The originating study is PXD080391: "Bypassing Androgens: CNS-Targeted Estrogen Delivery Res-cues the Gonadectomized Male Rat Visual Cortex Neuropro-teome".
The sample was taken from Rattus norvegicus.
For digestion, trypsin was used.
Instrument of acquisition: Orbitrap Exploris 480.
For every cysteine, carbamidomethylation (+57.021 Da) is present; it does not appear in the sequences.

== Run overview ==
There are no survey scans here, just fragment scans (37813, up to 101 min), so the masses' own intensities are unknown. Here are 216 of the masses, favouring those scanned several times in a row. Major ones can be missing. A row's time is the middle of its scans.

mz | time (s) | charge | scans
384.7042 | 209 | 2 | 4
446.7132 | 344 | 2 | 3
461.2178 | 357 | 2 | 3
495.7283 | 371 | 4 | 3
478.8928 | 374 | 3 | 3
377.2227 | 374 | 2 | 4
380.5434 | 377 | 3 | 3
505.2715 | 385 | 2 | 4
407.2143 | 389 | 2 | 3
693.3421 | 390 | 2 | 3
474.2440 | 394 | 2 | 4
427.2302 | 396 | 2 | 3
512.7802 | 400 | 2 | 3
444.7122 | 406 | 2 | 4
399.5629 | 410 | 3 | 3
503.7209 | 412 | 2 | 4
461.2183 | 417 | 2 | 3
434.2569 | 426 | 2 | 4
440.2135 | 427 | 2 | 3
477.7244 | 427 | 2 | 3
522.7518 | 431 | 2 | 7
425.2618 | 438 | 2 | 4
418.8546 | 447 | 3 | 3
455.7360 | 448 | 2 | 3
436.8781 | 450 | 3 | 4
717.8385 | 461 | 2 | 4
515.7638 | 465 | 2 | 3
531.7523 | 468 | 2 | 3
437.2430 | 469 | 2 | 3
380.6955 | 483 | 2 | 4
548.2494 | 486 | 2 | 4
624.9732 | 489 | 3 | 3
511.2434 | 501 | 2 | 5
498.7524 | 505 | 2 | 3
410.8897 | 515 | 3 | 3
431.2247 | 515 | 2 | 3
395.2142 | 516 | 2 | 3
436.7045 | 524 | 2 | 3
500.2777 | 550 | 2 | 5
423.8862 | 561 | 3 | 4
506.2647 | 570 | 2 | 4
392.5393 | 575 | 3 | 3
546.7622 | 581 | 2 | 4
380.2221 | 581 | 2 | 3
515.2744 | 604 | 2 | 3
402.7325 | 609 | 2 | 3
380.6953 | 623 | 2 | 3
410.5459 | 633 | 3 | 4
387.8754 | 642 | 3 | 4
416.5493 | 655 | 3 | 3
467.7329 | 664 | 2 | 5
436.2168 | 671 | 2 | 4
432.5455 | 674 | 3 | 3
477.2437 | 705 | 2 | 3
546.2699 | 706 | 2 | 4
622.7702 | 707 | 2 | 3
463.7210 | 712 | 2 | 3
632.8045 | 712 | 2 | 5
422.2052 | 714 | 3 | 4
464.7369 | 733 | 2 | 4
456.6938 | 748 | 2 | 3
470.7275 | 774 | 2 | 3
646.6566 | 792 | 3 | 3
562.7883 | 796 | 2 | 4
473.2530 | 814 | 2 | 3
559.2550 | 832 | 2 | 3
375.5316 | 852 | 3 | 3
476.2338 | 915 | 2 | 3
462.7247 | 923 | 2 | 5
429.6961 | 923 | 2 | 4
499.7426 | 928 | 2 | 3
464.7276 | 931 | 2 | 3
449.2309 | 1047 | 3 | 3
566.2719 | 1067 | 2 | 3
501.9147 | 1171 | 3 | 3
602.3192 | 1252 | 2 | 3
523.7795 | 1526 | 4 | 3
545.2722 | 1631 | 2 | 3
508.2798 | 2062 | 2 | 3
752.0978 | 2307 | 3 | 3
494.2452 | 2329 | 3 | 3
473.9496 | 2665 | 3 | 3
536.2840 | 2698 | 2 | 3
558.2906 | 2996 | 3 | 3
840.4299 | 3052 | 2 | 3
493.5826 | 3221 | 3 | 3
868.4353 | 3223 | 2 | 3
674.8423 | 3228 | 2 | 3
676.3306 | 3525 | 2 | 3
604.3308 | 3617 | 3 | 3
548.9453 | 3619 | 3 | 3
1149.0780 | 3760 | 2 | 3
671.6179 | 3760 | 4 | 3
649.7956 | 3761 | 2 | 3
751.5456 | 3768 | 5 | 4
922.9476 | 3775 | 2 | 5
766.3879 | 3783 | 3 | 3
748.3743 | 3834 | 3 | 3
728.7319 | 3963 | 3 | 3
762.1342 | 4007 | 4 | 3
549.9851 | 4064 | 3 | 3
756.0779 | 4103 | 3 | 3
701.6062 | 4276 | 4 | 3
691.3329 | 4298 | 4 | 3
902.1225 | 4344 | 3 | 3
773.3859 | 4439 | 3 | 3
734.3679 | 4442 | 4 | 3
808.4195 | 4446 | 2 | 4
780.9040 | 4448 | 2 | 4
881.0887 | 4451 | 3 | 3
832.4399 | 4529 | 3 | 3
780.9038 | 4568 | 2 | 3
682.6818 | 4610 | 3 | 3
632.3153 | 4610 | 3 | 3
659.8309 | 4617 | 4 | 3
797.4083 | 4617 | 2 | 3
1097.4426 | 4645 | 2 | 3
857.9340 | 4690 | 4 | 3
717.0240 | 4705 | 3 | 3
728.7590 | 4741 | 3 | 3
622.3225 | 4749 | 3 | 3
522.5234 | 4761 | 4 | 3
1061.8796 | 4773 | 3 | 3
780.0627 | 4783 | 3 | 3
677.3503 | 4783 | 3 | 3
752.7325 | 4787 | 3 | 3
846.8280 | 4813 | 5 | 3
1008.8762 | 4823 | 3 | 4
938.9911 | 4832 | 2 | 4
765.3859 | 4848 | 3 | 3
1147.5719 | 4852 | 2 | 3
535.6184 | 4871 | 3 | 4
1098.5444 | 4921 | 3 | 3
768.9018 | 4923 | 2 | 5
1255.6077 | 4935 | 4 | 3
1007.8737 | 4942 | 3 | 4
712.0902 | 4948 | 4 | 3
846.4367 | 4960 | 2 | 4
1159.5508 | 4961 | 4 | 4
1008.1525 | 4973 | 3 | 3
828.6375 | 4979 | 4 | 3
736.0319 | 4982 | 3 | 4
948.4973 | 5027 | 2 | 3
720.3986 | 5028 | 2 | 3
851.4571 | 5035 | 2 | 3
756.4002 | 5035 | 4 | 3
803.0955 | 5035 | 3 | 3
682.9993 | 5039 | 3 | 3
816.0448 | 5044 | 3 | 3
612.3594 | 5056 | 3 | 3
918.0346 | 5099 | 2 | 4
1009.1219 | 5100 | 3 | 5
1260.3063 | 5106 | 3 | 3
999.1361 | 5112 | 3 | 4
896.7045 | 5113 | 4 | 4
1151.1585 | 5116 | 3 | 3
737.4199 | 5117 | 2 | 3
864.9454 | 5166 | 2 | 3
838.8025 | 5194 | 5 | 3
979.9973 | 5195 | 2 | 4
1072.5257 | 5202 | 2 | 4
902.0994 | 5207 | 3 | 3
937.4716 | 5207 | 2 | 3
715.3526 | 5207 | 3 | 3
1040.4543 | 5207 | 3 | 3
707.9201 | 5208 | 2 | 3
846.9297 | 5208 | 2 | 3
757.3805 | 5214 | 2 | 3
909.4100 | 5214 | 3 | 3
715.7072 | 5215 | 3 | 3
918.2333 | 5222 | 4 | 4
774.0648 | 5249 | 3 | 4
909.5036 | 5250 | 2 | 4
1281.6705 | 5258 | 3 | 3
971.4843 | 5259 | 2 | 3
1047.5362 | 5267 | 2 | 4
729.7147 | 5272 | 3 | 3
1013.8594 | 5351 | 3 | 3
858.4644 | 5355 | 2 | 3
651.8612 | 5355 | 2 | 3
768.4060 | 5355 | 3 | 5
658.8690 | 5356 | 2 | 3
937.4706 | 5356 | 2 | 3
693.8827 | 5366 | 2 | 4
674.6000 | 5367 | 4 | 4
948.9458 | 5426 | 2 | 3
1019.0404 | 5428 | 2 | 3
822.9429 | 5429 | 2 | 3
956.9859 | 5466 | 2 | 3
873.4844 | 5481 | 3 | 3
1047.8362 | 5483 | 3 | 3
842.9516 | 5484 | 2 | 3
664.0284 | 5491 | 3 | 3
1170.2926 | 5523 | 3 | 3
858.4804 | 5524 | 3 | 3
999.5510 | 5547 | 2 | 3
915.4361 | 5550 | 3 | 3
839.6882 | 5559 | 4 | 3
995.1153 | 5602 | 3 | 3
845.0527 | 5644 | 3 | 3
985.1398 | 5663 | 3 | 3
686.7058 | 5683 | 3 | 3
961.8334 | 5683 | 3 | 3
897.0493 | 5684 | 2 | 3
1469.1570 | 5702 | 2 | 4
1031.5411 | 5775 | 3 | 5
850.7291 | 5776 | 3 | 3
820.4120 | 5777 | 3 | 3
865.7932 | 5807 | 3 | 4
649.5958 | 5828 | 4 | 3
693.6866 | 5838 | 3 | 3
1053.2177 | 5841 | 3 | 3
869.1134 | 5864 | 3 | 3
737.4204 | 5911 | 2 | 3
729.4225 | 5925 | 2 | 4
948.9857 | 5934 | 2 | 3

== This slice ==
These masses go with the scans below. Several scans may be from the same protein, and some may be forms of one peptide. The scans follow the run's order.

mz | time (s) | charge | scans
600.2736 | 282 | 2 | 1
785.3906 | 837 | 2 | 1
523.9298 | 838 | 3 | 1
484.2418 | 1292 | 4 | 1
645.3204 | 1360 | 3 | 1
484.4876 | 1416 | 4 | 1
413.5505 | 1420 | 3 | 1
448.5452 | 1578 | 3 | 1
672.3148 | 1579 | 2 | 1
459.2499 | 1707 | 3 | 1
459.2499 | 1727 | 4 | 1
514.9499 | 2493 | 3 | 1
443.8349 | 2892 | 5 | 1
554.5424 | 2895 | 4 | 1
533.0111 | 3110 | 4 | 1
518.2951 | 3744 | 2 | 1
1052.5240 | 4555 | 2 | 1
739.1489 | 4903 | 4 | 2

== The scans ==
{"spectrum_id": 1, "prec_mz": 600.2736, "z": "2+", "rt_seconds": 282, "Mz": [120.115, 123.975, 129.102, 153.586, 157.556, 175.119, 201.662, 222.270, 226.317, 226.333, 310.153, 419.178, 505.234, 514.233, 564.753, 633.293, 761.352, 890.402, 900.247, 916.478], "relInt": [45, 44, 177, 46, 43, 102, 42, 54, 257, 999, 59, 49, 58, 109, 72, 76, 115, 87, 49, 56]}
Labelled peaks:
y1 +R 175.12
y4 +QSD 505.23
y5 +Q 633.29
y6 +Q 761.35
y7 +E 890.40
y8²⁺ +H 514.23
y9²⁺ +T 564.75
b3 +ATH 310.15
Ranked matches:
1. ATHEQQQSDR, probability 99%

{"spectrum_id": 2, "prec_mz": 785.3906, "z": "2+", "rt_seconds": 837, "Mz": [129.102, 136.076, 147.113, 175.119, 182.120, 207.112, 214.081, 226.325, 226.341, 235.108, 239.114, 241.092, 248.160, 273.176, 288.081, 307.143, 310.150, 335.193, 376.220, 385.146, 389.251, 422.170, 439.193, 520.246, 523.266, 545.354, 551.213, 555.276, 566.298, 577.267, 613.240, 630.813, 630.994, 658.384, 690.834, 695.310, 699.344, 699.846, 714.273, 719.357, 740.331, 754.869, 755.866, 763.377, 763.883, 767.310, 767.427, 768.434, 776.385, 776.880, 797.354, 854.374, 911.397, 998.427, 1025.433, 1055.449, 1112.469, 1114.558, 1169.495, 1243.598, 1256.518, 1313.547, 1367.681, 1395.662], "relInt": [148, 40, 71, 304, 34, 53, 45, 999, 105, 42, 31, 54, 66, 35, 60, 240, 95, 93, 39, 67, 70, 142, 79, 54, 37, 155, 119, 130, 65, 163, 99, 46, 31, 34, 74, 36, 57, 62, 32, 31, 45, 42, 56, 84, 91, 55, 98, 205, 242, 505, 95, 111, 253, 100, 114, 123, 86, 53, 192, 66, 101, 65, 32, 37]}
Compared with scan 1, this peptide measures about 370.23 Da heavier. Recurring here: scan 1's b3 and y1. Moved by the same mass, divided by the ion's charge: that scan's y8²⁺ to 699.34 (y11²⁺ here).
Labelled peaks:
y1 +R 175.12
y3 +LT 389.25
y4 +R 545.35
y9²⁺ 566.30
y10²⁺ +E 630.81
y11²⁺ +H 699.34
b3 +ATH 310.15
b4 +E 439.19
b6 +QQ 695.31
b9 +QSD 1025.43
b12 +RLT 1395.66
y9-NH3 1114.56
y10-NH3 1243.60
y11-NH3²⁺ 690.83
precursor-H2O²⁺ 776.39
precursor-NH3²⁺ 776.88
y11²⁺ M+1 699.85
Ranked matches:
1. ATHEQQQSDRLTR, probability 99%

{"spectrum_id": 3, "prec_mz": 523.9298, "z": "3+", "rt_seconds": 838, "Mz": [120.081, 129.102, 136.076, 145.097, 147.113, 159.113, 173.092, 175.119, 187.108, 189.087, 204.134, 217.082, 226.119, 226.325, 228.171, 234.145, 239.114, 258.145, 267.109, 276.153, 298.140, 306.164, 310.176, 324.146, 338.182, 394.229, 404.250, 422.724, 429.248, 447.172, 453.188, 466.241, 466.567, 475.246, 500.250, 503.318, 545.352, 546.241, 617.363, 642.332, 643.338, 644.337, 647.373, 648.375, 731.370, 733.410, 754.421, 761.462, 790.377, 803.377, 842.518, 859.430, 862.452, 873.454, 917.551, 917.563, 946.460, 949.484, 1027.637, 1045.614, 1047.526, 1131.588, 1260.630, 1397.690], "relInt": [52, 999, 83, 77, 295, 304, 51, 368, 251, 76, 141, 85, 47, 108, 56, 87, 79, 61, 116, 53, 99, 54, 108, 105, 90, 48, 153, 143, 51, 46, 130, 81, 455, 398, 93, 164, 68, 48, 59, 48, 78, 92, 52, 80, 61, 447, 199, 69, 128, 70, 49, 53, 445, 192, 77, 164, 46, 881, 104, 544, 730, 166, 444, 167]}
Compared with scan 1, this peptide measures about 370.23 Da heavier. Recurring here: scan 1's y1. Moved by the same mass: scan 1's y6 to 1131.59 (y9 here), y7 to 1260.63 (y10 here).
Labelled peaks:
y1 +R 175.12
y4 +RLT 545.35
y9 1131.59
y10 +E 1260.63
y11 +H 1397.69
y11³⁺ 466.57
y12³⁺ +T 500.25
b2 +AT 173.09
a2 145.10
Ranked matches:
1. ATHEQQQSDRLTR, probability 90%
Probably co-isolated: VSETEVKEK, 2+, precursor 524.78. Ions: y1 147.11, b2 187.11, y2 276.15, y3 404.25, y4 503.32, b5 546.24, y6 733.41, y7 862.45, y8 949.48

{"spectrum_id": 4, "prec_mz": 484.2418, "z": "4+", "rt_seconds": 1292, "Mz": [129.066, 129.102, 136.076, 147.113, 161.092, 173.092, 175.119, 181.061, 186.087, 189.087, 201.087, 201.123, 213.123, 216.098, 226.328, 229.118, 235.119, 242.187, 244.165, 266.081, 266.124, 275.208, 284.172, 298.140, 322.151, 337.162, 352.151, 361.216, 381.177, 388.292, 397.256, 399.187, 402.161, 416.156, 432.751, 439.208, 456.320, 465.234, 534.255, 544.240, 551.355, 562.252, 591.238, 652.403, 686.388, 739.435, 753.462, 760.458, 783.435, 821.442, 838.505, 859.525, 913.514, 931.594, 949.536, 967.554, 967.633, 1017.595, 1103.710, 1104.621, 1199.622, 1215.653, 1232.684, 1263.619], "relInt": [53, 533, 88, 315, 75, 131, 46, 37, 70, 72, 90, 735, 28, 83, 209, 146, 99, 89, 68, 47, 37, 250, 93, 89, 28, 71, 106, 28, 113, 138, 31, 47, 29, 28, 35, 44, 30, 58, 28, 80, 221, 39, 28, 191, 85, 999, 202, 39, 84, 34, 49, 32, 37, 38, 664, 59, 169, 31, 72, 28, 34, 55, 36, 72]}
Labelled peaks:
y1 +K 147.11
y2 +K 275.21
y3 +L 388.29
y6 +KED 760.46
y7 +V 859.53
y9 +SA 1017.60
y10 +S 1104.62
y11 +Q 1232.68
b2 +AE 201.09
b4 +NS 402.16
y1-H2O 129.10
y11-NH3 1215.65
a2 173.09
Ranked matches:
1. AENSDGQQSSAVKEDLKK, probability 99%

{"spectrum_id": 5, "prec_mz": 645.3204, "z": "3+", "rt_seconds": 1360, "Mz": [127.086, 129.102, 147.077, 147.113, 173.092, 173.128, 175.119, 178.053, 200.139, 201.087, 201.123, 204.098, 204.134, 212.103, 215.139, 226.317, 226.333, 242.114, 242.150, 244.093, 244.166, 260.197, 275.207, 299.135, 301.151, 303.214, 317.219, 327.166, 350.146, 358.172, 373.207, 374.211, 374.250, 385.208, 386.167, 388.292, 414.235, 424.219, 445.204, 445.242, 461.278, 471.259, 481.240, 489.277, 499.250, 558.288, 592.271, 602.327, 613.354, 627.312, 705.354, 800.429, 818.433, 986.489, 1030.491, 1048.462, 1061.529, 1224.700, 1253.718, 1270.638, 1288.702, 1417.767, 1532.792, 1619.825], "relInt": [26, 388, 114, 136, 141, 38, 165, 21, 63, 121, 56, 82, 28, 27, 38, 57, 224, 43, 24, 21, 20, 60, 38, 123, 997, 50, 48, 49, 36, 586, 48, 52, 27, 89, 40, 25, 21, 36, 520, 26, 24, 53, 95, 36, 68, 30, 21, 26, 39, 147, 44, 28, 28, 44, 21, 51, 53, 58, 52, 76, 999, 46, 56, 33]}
Same neutral mass as scan 4, at another charge. Recurring here: scan 4's b2, y1, y2 and y3.
Labelled peaks:
y1 +K 147.11
y2 +K 275.21
y3 +L 388.29
y13 1417.77
y14 +D 1532.79
y15 +S 1619.83
b2 +AE 201.09
y1-H2O 129.10
a2 173.09
Ranked matches:
1. AENSDGQQSSAVKEDLKK, probability 90%

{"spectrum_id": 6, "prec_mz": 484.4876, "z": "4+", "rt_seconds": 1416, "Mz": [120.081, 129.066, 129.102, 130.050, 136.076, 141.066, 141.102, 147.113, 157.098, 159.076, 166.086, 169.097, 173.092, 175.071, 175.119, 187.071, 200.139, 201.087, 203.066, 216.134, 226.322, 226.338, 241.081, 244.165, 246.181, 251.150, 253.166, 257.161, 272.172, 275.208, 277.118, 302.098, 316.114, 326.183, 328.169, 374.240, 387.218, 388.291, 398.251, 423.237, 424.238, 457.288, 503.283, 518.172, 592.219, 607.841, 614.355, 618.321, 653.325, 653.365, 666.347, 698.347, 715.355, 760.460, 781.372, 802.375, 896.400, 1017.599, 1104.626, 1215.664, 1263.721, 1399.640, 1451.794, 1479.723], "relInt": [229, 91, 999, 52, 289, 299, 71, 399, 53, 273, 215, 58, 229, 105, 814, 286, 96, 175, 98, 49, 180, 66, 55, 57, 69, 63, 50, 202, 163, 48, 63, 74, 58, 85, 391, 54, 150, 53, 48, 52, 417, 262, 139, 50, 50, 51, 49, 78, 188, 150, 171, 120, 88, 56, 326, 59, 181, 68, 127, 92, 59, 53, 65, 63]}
Compared with scan 5, the neutral mass is about 0.98 Da heavier. Recurring here: scan 5's b2, y1, y2 and y3.
Labelled peaks:
y1 +K 147.11
y2 +K 275.21
y3 +L 388.29
y6 +KED 760.46
y9 +SAV 1017.60
y10 +S 1104.63
b2 +AE 201.09
b3 +N[Deamidated] 316.11
b5 +SD 518.17
y1-H2O 129.10
y5-H2O 614.36
y11-NH3 1215.66
y11-H2O²⁺ 607.84
a2 173.09
Ranked matches:
1. AEN[Deamidated]SDGQQSSAVKEDLKK, probability 90%

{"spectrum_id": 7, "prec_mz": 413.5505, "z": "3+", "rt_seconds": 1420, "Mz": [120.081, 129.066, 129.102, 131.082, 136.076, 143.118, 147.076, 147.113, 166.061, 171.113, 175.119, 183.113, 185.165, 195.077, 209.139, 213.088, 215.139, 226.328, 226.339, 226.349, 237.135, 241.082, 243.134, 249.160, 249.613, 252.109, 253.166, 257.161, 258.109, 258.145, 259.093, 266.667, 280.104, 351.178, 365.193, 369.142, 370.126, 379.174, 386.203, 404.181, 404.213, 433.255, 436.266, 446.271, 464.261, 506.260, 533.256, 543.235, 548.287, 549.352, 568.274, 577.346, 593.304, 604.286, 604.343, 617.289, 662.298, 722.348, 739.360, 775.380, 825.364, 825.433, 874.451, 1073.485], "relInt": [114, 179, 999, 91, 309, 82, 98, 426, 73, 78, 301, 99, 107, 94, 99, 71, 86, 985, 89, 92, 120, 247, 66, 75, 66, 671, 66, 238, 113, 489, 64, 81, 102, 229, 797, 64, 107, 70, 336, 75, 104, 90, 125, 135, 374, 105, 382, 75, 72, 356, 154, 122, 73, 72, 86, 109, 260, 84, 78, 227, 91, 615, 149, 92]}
Labelled peaks:
y1 +K 147.11
y3 +EQ 404.21
y4 +E 533.26
y5 +E 662.30
y6 +L 775.38
y7 +V 874.45
y8²⁺ +H 506.26
b3 +LNH 365.19
b4 +V 464.26
b5 +L 577.35
y1-H2O 129.10
y2-H2O 257.16
y2-NH3 258.15
y3-H2O 386.20
a4 436.27
a5 549.35
internal NHV 351.18
Ranked matches:
1. LNHVLEEEQK, probability 99%

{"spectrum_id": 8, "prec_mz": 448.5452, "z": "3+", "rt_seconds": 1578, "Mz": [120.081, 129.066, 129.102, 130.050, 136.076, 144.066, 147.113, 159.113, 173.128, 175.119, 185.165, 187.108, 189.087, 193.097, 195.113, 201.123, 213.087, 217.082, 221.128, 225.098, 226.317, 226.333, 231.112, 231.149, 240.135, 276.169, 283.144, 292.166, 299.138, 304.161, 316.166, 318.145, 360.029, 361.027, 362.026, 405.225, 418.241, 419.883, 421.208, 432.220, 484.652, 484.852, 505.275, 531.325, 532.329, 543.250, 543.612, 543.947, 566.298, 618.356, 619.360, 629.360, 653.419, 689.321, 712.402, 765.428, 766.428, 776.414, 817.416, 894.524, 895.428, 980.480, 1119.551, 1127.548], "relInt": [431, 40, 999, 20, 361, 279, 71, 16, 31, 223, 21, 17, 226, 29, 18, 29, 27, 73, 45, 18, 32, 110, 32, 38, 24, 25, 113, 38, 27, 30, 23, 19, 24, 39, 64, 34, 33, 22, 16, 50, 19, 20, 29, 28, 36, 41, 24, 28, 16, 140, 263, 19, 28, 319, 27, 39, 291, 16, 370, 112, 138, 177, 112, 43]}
Labelled peaks:
y1 +R 175.12
y2 +E 304.16
y3 +Q 432.22
y5 +EQ 689.32
y6 +K 817.42
y7 +Y 980.48
y8 +F 1127.55
b2 +DT 217.08
y4-NH3 543.25
a2 189.09
internal YKE 421.21
immonium F 120.08
immonium Y 136.08
Ranked matches:
1. DTFYKEQQER, probability 99%
Probably co-isolated: KFSLAATR, 2+, precursor 447.26. Ions: b2 276.17, y4 418.24, y5 531.33, b6 618.36, y7 765.43

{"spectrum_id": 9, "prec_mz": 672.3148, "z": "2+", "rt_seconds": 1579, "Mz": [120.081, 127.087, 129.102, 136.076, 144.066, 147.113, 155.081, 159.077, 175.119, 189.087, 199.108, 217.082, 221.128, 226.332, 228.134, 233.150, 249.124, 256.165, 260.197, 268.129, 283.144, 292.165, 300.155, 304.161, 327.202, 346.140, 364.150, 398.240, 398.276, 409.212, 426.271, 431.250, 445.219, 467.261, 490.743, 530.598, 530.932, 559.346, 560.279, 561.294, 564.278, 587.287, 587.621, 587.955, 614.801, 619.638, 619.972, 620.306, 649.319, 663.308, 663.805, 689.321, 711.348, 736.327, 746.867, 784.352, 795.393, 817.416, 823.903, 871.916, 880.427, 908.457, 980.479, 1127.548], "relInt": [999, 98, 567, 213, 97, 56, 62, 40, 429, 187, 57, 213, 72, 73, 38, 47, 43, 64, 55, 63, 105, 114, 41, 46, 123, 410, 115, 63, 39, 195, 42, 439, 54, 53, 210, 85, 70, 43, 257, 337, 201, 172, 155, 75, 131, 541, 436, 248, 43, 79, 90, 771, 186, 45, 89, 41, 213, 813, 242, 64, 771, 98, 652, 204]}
The same neutral mass as scan 8, in a different charge state and at about the same time. Shared peaks include scan 8's b2, y1, y2, y5, y6, y7 and y8.
Labelled peaks:
y1 +R 175.12
y2 +E 304.16
y4 +QQ 560.28
y5 +E 689.32
y6 +K 817.42
y6²⁺ 409.21
y7 +Y 980.48
y7²⁺ 490.74
y8 +F 1127.55
y8²⁺ 564.28
y9²⁺ +T 614.80
b2 +DT 217.08
b3 +F 364.15
b6 +YKE 784.35
b3-H2O 346.14
a2 189.09
precursor-H2O²⁺ 663.31
precursor-NH3²⁺ 663.81
internal TF-CO 221.13
internal TF 249.12
internal YK 292.17
immonium F 120.08
immonium Y 136.08
Ranked matches:
1. DTFYKEQQER, probability 99%

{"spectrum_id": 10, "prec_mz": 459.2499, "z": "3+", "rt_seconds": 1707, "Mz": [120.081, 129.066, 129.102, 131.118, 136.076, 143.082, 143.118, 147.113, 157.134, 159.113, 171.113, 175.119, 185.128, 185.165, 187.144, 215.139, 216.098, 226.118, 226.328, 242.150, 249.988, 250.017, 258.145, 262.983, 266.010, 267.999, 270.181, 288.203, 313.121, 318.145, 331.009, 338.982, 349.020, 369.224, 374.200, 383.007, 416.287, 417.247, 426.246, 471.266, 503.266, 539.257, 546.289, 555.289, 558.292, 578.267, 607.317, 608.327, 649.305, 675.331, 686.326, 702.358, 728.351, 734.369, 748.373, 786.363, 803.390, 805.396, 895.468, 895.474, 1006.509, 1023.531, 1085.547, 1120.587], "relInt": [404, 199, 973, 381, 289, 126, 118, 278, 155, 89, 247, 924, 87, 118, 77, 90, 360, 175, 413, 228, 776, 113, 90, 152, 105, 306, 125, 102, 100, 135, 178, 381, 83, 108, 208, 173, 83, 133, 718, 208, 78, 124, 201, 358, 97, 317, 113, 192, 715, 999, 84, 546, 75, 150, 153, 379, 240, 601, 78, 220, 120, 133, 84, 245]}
Labelled peaks:
y1 +R 175.12
y5 471.27
y6 +H 608.33
y9 +STV 895.47
y10 +Q 1023.53
y11 +P 1120.59
y11³⁺ 374.20
b2 +AA 143.08
y10-NH3 1006.51
y10-H2O²⁺ 503.27
Ranked matches:
1. AALPQSTVHGAPAR, probability 90%

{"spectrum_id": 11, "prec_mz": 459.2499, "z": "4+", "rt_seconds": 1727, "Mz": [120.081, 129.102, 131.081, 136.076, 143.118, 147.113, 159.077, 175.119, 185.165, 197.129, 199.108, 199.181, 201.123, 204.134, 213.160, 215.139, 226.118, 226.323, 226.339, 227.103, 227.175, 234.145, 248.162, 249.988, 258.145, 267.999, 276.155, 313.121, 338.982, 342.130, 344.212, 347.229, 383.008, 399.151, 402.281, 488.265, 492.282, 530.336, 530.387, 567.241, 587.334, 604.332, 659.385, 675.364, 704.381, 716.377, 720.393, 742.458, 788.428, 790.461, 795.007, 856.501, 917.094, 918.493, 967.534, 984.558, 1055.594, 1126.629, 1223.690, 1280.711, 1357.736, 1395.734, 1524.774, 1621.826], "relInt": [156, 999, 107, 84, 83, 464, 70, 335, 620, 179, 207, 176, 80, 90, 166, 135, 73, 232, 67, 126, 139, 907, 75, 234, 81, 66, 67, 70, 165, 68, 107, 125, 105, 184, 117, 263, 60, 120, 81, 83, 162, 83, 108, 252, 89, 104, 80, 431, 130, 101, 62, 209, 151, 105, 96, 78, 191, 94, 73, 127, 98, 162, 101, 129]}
Labelled peaks:
y1 +R 175.12
y3 +VK 402.28
y6 +PDK 742.46
y7 +N 856.50
y8 +Q 984.56
y9 +A 1055.59
y10 +A 1126.63
y11 +P 1223.69
y12 +G 1280.71
y13 +D 1395.73
y14 +E 1524.77
y15 +P 1621.83
b2 +VI 213.16
y8-NH3 967.53
a2 185.17
internal GPA 226.12
internal PED 342.13
internal PEDG 399.15
internal PEDGPA 567.24
Ranked matches:
1. VIPEDGPAAQNPDKVKR, probability 99%

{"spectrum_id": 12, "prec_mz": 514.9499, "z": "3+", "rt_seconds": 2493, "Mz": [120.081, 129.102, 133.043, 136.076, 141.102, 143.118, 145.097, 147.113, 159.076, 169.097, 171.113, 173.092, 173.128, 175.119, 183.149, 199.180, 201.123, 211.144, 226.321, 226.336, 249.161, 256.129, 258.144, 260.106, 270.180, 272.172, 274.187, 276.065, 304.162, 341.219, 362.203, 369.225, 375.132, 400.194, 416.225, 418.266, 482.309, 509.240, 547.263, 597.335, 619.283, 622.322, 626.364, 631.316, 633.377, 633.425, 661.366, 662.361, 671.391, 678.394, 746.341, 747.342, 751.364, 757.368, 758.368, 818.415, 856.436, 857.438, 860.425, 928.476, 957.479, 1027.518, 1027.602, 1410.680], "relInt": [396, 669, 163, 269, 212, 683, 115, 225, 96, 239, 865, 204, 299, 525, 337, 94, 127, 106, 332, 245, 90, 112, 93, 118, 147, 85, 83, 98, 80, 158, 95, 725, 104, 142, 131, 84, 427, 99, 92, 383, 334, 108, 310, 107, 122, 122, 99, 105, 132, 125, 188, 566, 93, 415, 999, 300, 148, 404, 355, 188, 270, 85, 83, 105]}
Labelled peaks:
y1 +R 175.12
y2 +P 272.17
y4 +SG 416.23
y6 +PI 626.36
b8 818.42
Ranked matches:
1. RPPTPGPDVPISGPR, probability 90%

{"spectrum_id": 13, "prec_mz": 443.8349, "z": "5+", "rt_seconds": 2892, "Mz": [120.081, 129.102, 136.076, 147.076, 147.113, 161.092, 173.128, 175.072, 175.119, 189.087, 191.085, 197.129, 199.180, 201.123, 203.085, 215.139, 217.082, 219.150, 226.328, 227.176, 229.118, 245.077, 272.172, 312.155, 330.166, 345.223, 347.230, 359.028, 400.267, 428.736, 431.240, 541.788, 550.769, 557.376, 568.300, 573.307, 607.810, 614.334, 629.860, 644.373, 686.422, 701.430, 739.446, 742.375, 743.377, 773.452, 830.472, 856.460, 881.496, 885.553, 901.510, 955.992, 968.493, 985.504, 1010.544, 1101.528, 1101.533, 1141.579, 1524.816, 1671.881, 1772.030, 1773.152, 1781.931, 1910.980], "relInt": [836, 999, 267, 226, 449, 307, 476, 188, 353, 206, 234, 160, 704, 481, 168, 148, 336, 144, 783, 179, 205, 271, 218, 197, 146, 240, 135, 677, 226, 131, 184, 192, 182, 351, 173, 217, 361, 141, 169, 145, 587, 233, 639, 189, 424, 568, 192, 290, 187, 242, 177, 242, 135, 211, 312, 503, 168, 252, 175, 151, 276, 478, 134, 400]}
Labelled peaks:
y1 +R 175.12
y2 +P 272.17
y3 +K 400.27
y6 +STI 701.43
y7 +E 830.47
y8 +A 901.51
y12²⁺ 629.86
y14 +HE 1524.82
y15 +F 1671.88
b2 +LS 201.12
y16-H2O 1781.93
y17-NH3 1910.98
y17-NH3²⁺ 955.99
a2 173.13
immonium F 120.08
Ranked matches:
1. LSSQQFHEAASKAESTIKPR, probability 99%
Probably co-isolated: TSMESLIHHFK, 3+, precursor 443.89. Ions: y1 147.11, b2 189.09, y3 431.24, y4 568.30, y7 881.50, y8 1010.54, y9 1141.58

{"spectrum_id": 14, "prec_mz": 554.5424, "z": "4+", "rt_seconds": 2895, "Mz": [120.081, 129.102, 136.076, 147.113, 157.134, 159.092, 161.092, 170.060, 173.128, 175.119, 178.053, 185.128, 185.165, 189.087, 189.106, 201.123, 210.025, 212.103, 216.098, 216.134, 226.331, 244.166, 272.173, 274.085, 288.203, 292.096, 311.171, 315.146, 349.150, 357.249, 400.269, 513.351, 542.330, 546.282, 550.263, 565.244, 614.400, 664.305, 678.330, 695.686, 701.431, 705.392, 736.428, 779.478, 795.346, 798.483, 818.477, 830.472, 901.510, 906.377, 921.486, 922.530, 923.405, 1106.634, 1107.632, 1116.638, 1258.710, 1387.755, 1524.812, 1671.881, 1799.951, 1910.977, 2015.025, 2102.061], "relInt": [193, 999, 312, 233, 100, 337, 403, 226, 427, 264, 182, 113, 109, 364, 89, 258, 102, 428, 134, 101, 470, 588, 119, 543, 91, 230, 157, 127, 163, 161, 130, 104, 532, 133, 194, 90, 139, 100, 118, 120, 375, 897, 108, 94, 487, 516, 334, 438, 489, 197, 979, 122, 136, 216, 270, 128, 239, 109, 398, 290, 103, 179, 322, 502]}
The same neutral mass as scan 13, at another charge and at about the same time. Shared peaks include scan 13's y1, y2, y3, y6, y7, y8, y14 and y15.
Labelled peaks:
y1 +R 175.12
y2 +P 272.17
y3 +K 400.27
y4 +I 513.35
y5 +T 614.40
y6 +S 701.43
y7 +E 830.47
y8 +A 901.51
y10 +SK 1116.64
y12 +AA 1258.71
y13 +E 1387.76
y14 +H 1524.81
y15 +F 1671.88
y16 +Q 1799.95
y18 +SQ 2015.03
y19 +S 2102.06
b2 +LS 201.12
b10²⁺ 550.26
y17-NH3 1910.98
a2 173.13
immonium F 120.08
Ranked matches:
1. LSSQQFHEAASKAESTIKPR, probability 99%

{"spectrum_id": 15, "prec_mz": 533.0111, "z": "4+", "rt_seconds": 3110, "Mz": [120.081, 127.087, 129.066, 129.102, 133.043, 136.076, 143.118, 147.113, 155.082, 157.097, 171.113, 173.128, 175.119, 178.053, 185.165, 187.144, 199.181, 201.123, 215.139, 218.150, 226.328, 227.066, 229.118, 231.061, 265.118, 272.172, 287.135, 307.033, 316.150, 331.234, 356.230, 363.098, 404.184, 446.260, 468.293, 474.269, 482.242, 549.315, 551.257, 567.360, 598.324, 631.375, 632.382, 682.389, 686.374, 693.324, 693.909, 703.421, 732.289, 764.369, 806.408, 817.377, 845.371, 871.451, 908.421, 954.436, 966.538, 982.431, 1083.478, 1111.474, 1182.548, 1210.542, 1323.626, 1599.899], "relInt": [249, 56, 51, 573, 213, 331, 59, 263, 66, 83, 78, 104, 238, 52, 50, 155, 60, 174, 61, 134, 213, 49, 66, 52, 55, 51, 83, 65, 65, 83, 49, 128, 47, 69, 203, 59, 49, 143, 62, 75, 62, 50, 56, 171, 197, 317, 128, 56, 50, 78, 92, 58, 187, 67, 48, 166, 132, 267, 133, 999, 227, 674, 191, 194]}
Labelled peaks:
y1 +K 147.11
y2 +A 218.15
y3 +L 331.23
y4 +D 446.26
y6 +CS 693.32
y7 +L 806.41
b5 732.29
b6 +L 845.37
b7 +H 982.43
b8 +E 1111.47
b9 +V 1210.54
b9³⁺ 404.18
b10 +L 1323.63
y1-H2O 129.10
y2-NH3 201.12
a1 133.04
a6 817.38
a7 954.44
a8 1083.48
a9 1182.55
internal EV 229.12
internal SDL 316.15
internal CSD 363.10
immonium Y 136.08
Ranked matches:
1. CYRDHLHEVLLCSDLAK, probability 99%
Probably co-isolated: VGGGIDVPVPR, 2+, precursor 533.31. Ions: b2 157.10, y1 175.12, y2 272.17, y4 468.29, y5 567.36, y6 682.39, y10 966.54

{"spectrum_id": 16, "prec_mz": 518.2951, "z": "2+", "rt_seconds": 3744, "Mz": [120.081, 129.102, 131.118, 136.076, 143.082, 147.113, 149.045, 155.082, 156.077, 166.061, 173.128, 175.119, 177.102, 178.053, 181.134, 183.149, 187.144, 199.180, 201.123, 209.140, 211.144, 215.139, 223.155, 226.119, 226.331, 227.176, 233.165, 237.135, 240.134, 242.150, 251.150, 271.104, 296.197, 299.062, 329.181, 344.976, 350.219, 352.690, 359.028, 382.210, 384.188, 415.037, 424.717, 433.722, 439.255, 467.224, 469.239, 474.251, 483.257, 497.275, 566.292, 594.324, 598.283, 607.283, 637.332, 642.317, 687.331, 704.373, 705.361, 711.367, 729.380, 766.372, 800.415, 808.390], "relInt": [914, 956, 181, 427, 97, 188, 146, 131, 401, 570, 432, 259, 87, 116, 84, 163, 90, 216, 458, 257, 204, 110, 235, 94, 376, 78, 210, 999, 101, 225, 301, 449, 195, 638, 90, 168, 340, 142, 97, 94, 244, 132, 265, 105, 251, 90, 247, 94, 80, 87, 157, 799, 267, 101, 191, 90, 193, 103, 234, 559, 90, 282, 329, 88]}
Labelled peaks:
y1 +H 156.08
y2 +D 271.10
y3 +I 384.19
y4 +L 497.28
y5 +P 594.32
b2 +LS 201.12
y4-H2O²⁺ 240.13
y6-H2O 704.37
y6-NH3 705.36
y6-H2O²⁺ 352.69
b3-H2O 296.20
a2 173.13
internal SIQ 329.18
internal PLID 439.26
Ranked matches:
1. LSIQPLIDH, probability 99%

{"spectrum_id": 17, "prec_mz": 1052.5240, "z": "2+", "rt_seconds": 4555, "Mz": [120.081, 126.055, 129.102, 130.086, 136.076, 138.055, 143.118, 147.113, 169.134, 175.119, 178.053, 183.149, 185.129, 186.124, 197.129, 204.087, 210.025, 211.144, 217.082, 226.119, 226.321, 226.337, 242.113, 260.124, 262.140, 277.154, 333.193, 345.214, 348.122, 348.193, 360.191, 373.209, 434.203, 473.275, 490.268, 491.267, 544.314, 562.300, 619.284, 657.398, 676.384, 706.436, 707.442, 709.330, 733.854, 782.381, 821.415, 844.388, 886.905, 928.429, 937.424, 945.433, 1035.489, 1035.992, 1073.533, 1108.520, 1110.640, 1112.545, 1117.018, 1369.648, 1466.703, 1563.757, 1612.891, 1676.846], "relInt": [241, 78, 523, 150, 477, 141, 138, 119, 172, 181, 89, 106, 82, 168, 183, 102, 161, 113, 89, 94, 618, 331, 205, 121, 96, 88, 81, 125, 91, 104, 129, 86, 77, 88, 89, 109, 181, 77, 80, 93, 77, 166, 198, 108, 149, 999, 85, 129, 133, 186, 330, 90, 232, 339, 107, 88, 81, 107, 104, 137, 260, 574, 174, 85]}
Labelled peaks: no assignments
Ranked matches: no confident match

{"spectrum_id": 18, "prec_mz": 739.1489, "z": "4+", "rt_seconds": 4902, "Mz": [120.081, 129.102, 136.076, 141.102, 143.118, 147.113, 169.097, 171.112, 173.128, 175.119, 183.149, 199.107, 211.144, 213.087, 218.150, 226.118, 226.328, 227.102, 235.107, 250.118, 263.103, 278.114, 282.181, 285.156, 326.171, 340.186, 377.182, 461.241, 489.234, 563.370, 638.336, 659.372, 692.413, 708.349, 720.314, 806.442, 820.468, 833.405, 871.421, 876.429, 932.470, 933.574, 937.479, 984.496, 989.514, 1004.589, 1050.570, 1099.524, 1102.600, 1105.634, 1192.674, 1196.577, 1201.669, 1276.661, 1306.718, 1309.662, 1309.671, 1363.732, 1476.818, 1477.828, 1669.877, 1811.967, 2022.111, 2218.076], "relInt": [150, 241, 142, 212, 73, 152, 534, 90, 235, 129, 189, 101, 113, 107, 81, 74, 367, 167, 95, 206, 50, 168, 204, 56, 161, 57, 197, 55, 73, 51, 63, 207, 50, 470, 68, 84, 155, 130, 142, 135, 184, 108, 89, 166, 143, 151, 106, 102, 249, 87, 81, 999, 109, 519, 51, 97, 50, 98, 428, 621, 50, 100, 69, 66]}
Labelled peaks:
y1 +K 147.11
y6 659.37
y7 +F 806.44
y14 1669.88
y16 +AA 1811.97
y18 +PI 2022.11
b2 +DF 263.10
b6 720.31
b7 +L 833.41
b8 +V 932.47
y1-H2O 129.10
a2 235.11
immonium F 120.08
Ranked matches:
1. DFAEKELVPIAAQLDKEHLFPTSQVK, probability 90%

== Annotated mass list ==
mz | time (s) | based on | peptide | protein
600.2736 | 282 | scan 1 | ATHEQQQSDR | Chchd6
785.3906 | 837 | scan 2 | ATHEQQQSDRLTR | Chchd6
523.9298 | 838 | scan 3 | ATHEQQQSDRLTR | Chchd6
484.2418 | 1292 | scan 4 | AENSDGQQSSAVKEDLKK | Chchd6
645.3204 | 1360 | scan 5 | AENSDGQQSSAVKEDLKK | Chchd6
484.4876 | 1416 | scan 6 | AEN[Deamidated]SDGQQSSAVKEDLKK | Chchd6
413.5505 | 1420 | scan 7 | LNHVLEEEQK | Coq9
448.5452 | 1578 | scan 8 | DTFYKEQQER | Chchd6
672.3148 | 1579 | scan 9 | DTFYKEQQER | Chchd6
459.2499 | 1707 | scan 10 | AALPQSTVHGAPAR | Prr36
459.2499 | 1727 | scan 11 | VIPEDGPAAQNPDKVKR | Ogdh
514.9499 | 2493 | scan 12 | RPPTPGPDVPISGPR | Prr36
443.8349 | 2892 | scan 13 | LSSQQFHEAASKAESTIKPR | Chchd6
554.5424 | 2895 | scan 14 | LSSQQFHEAASKAESTIKPR | Chchd6
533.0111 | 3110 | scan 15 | CYRDHLHEVLLCSDLAK | Chchd6
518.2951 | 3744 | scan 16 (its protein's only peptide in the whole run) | LSIQPLIDH | Mettl27 (rests on one peptide)
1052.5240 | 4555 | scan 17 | not assigned | -
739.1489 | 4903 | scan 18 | DFAEKELVPIAAQLDKEHLFPTSQVK | Acads

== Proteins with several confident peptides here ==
- Scans 1, 2, 3, 4, 5, 6, 8, 9, 13, 14 and 15: 6 peptides of MICOS complex subunit Mic25 (Chchd6, D4A7N1). These scans cover residues 100-117, 153-165, 178-187, 198-217 and 233-249 of its 261 residues.
- Scans 10 and 12: 2 peptides of Proline rich 36 (Prr36, D3ZUH5). These scans cover residues 76-89 and 810-824 of its 1079 residues.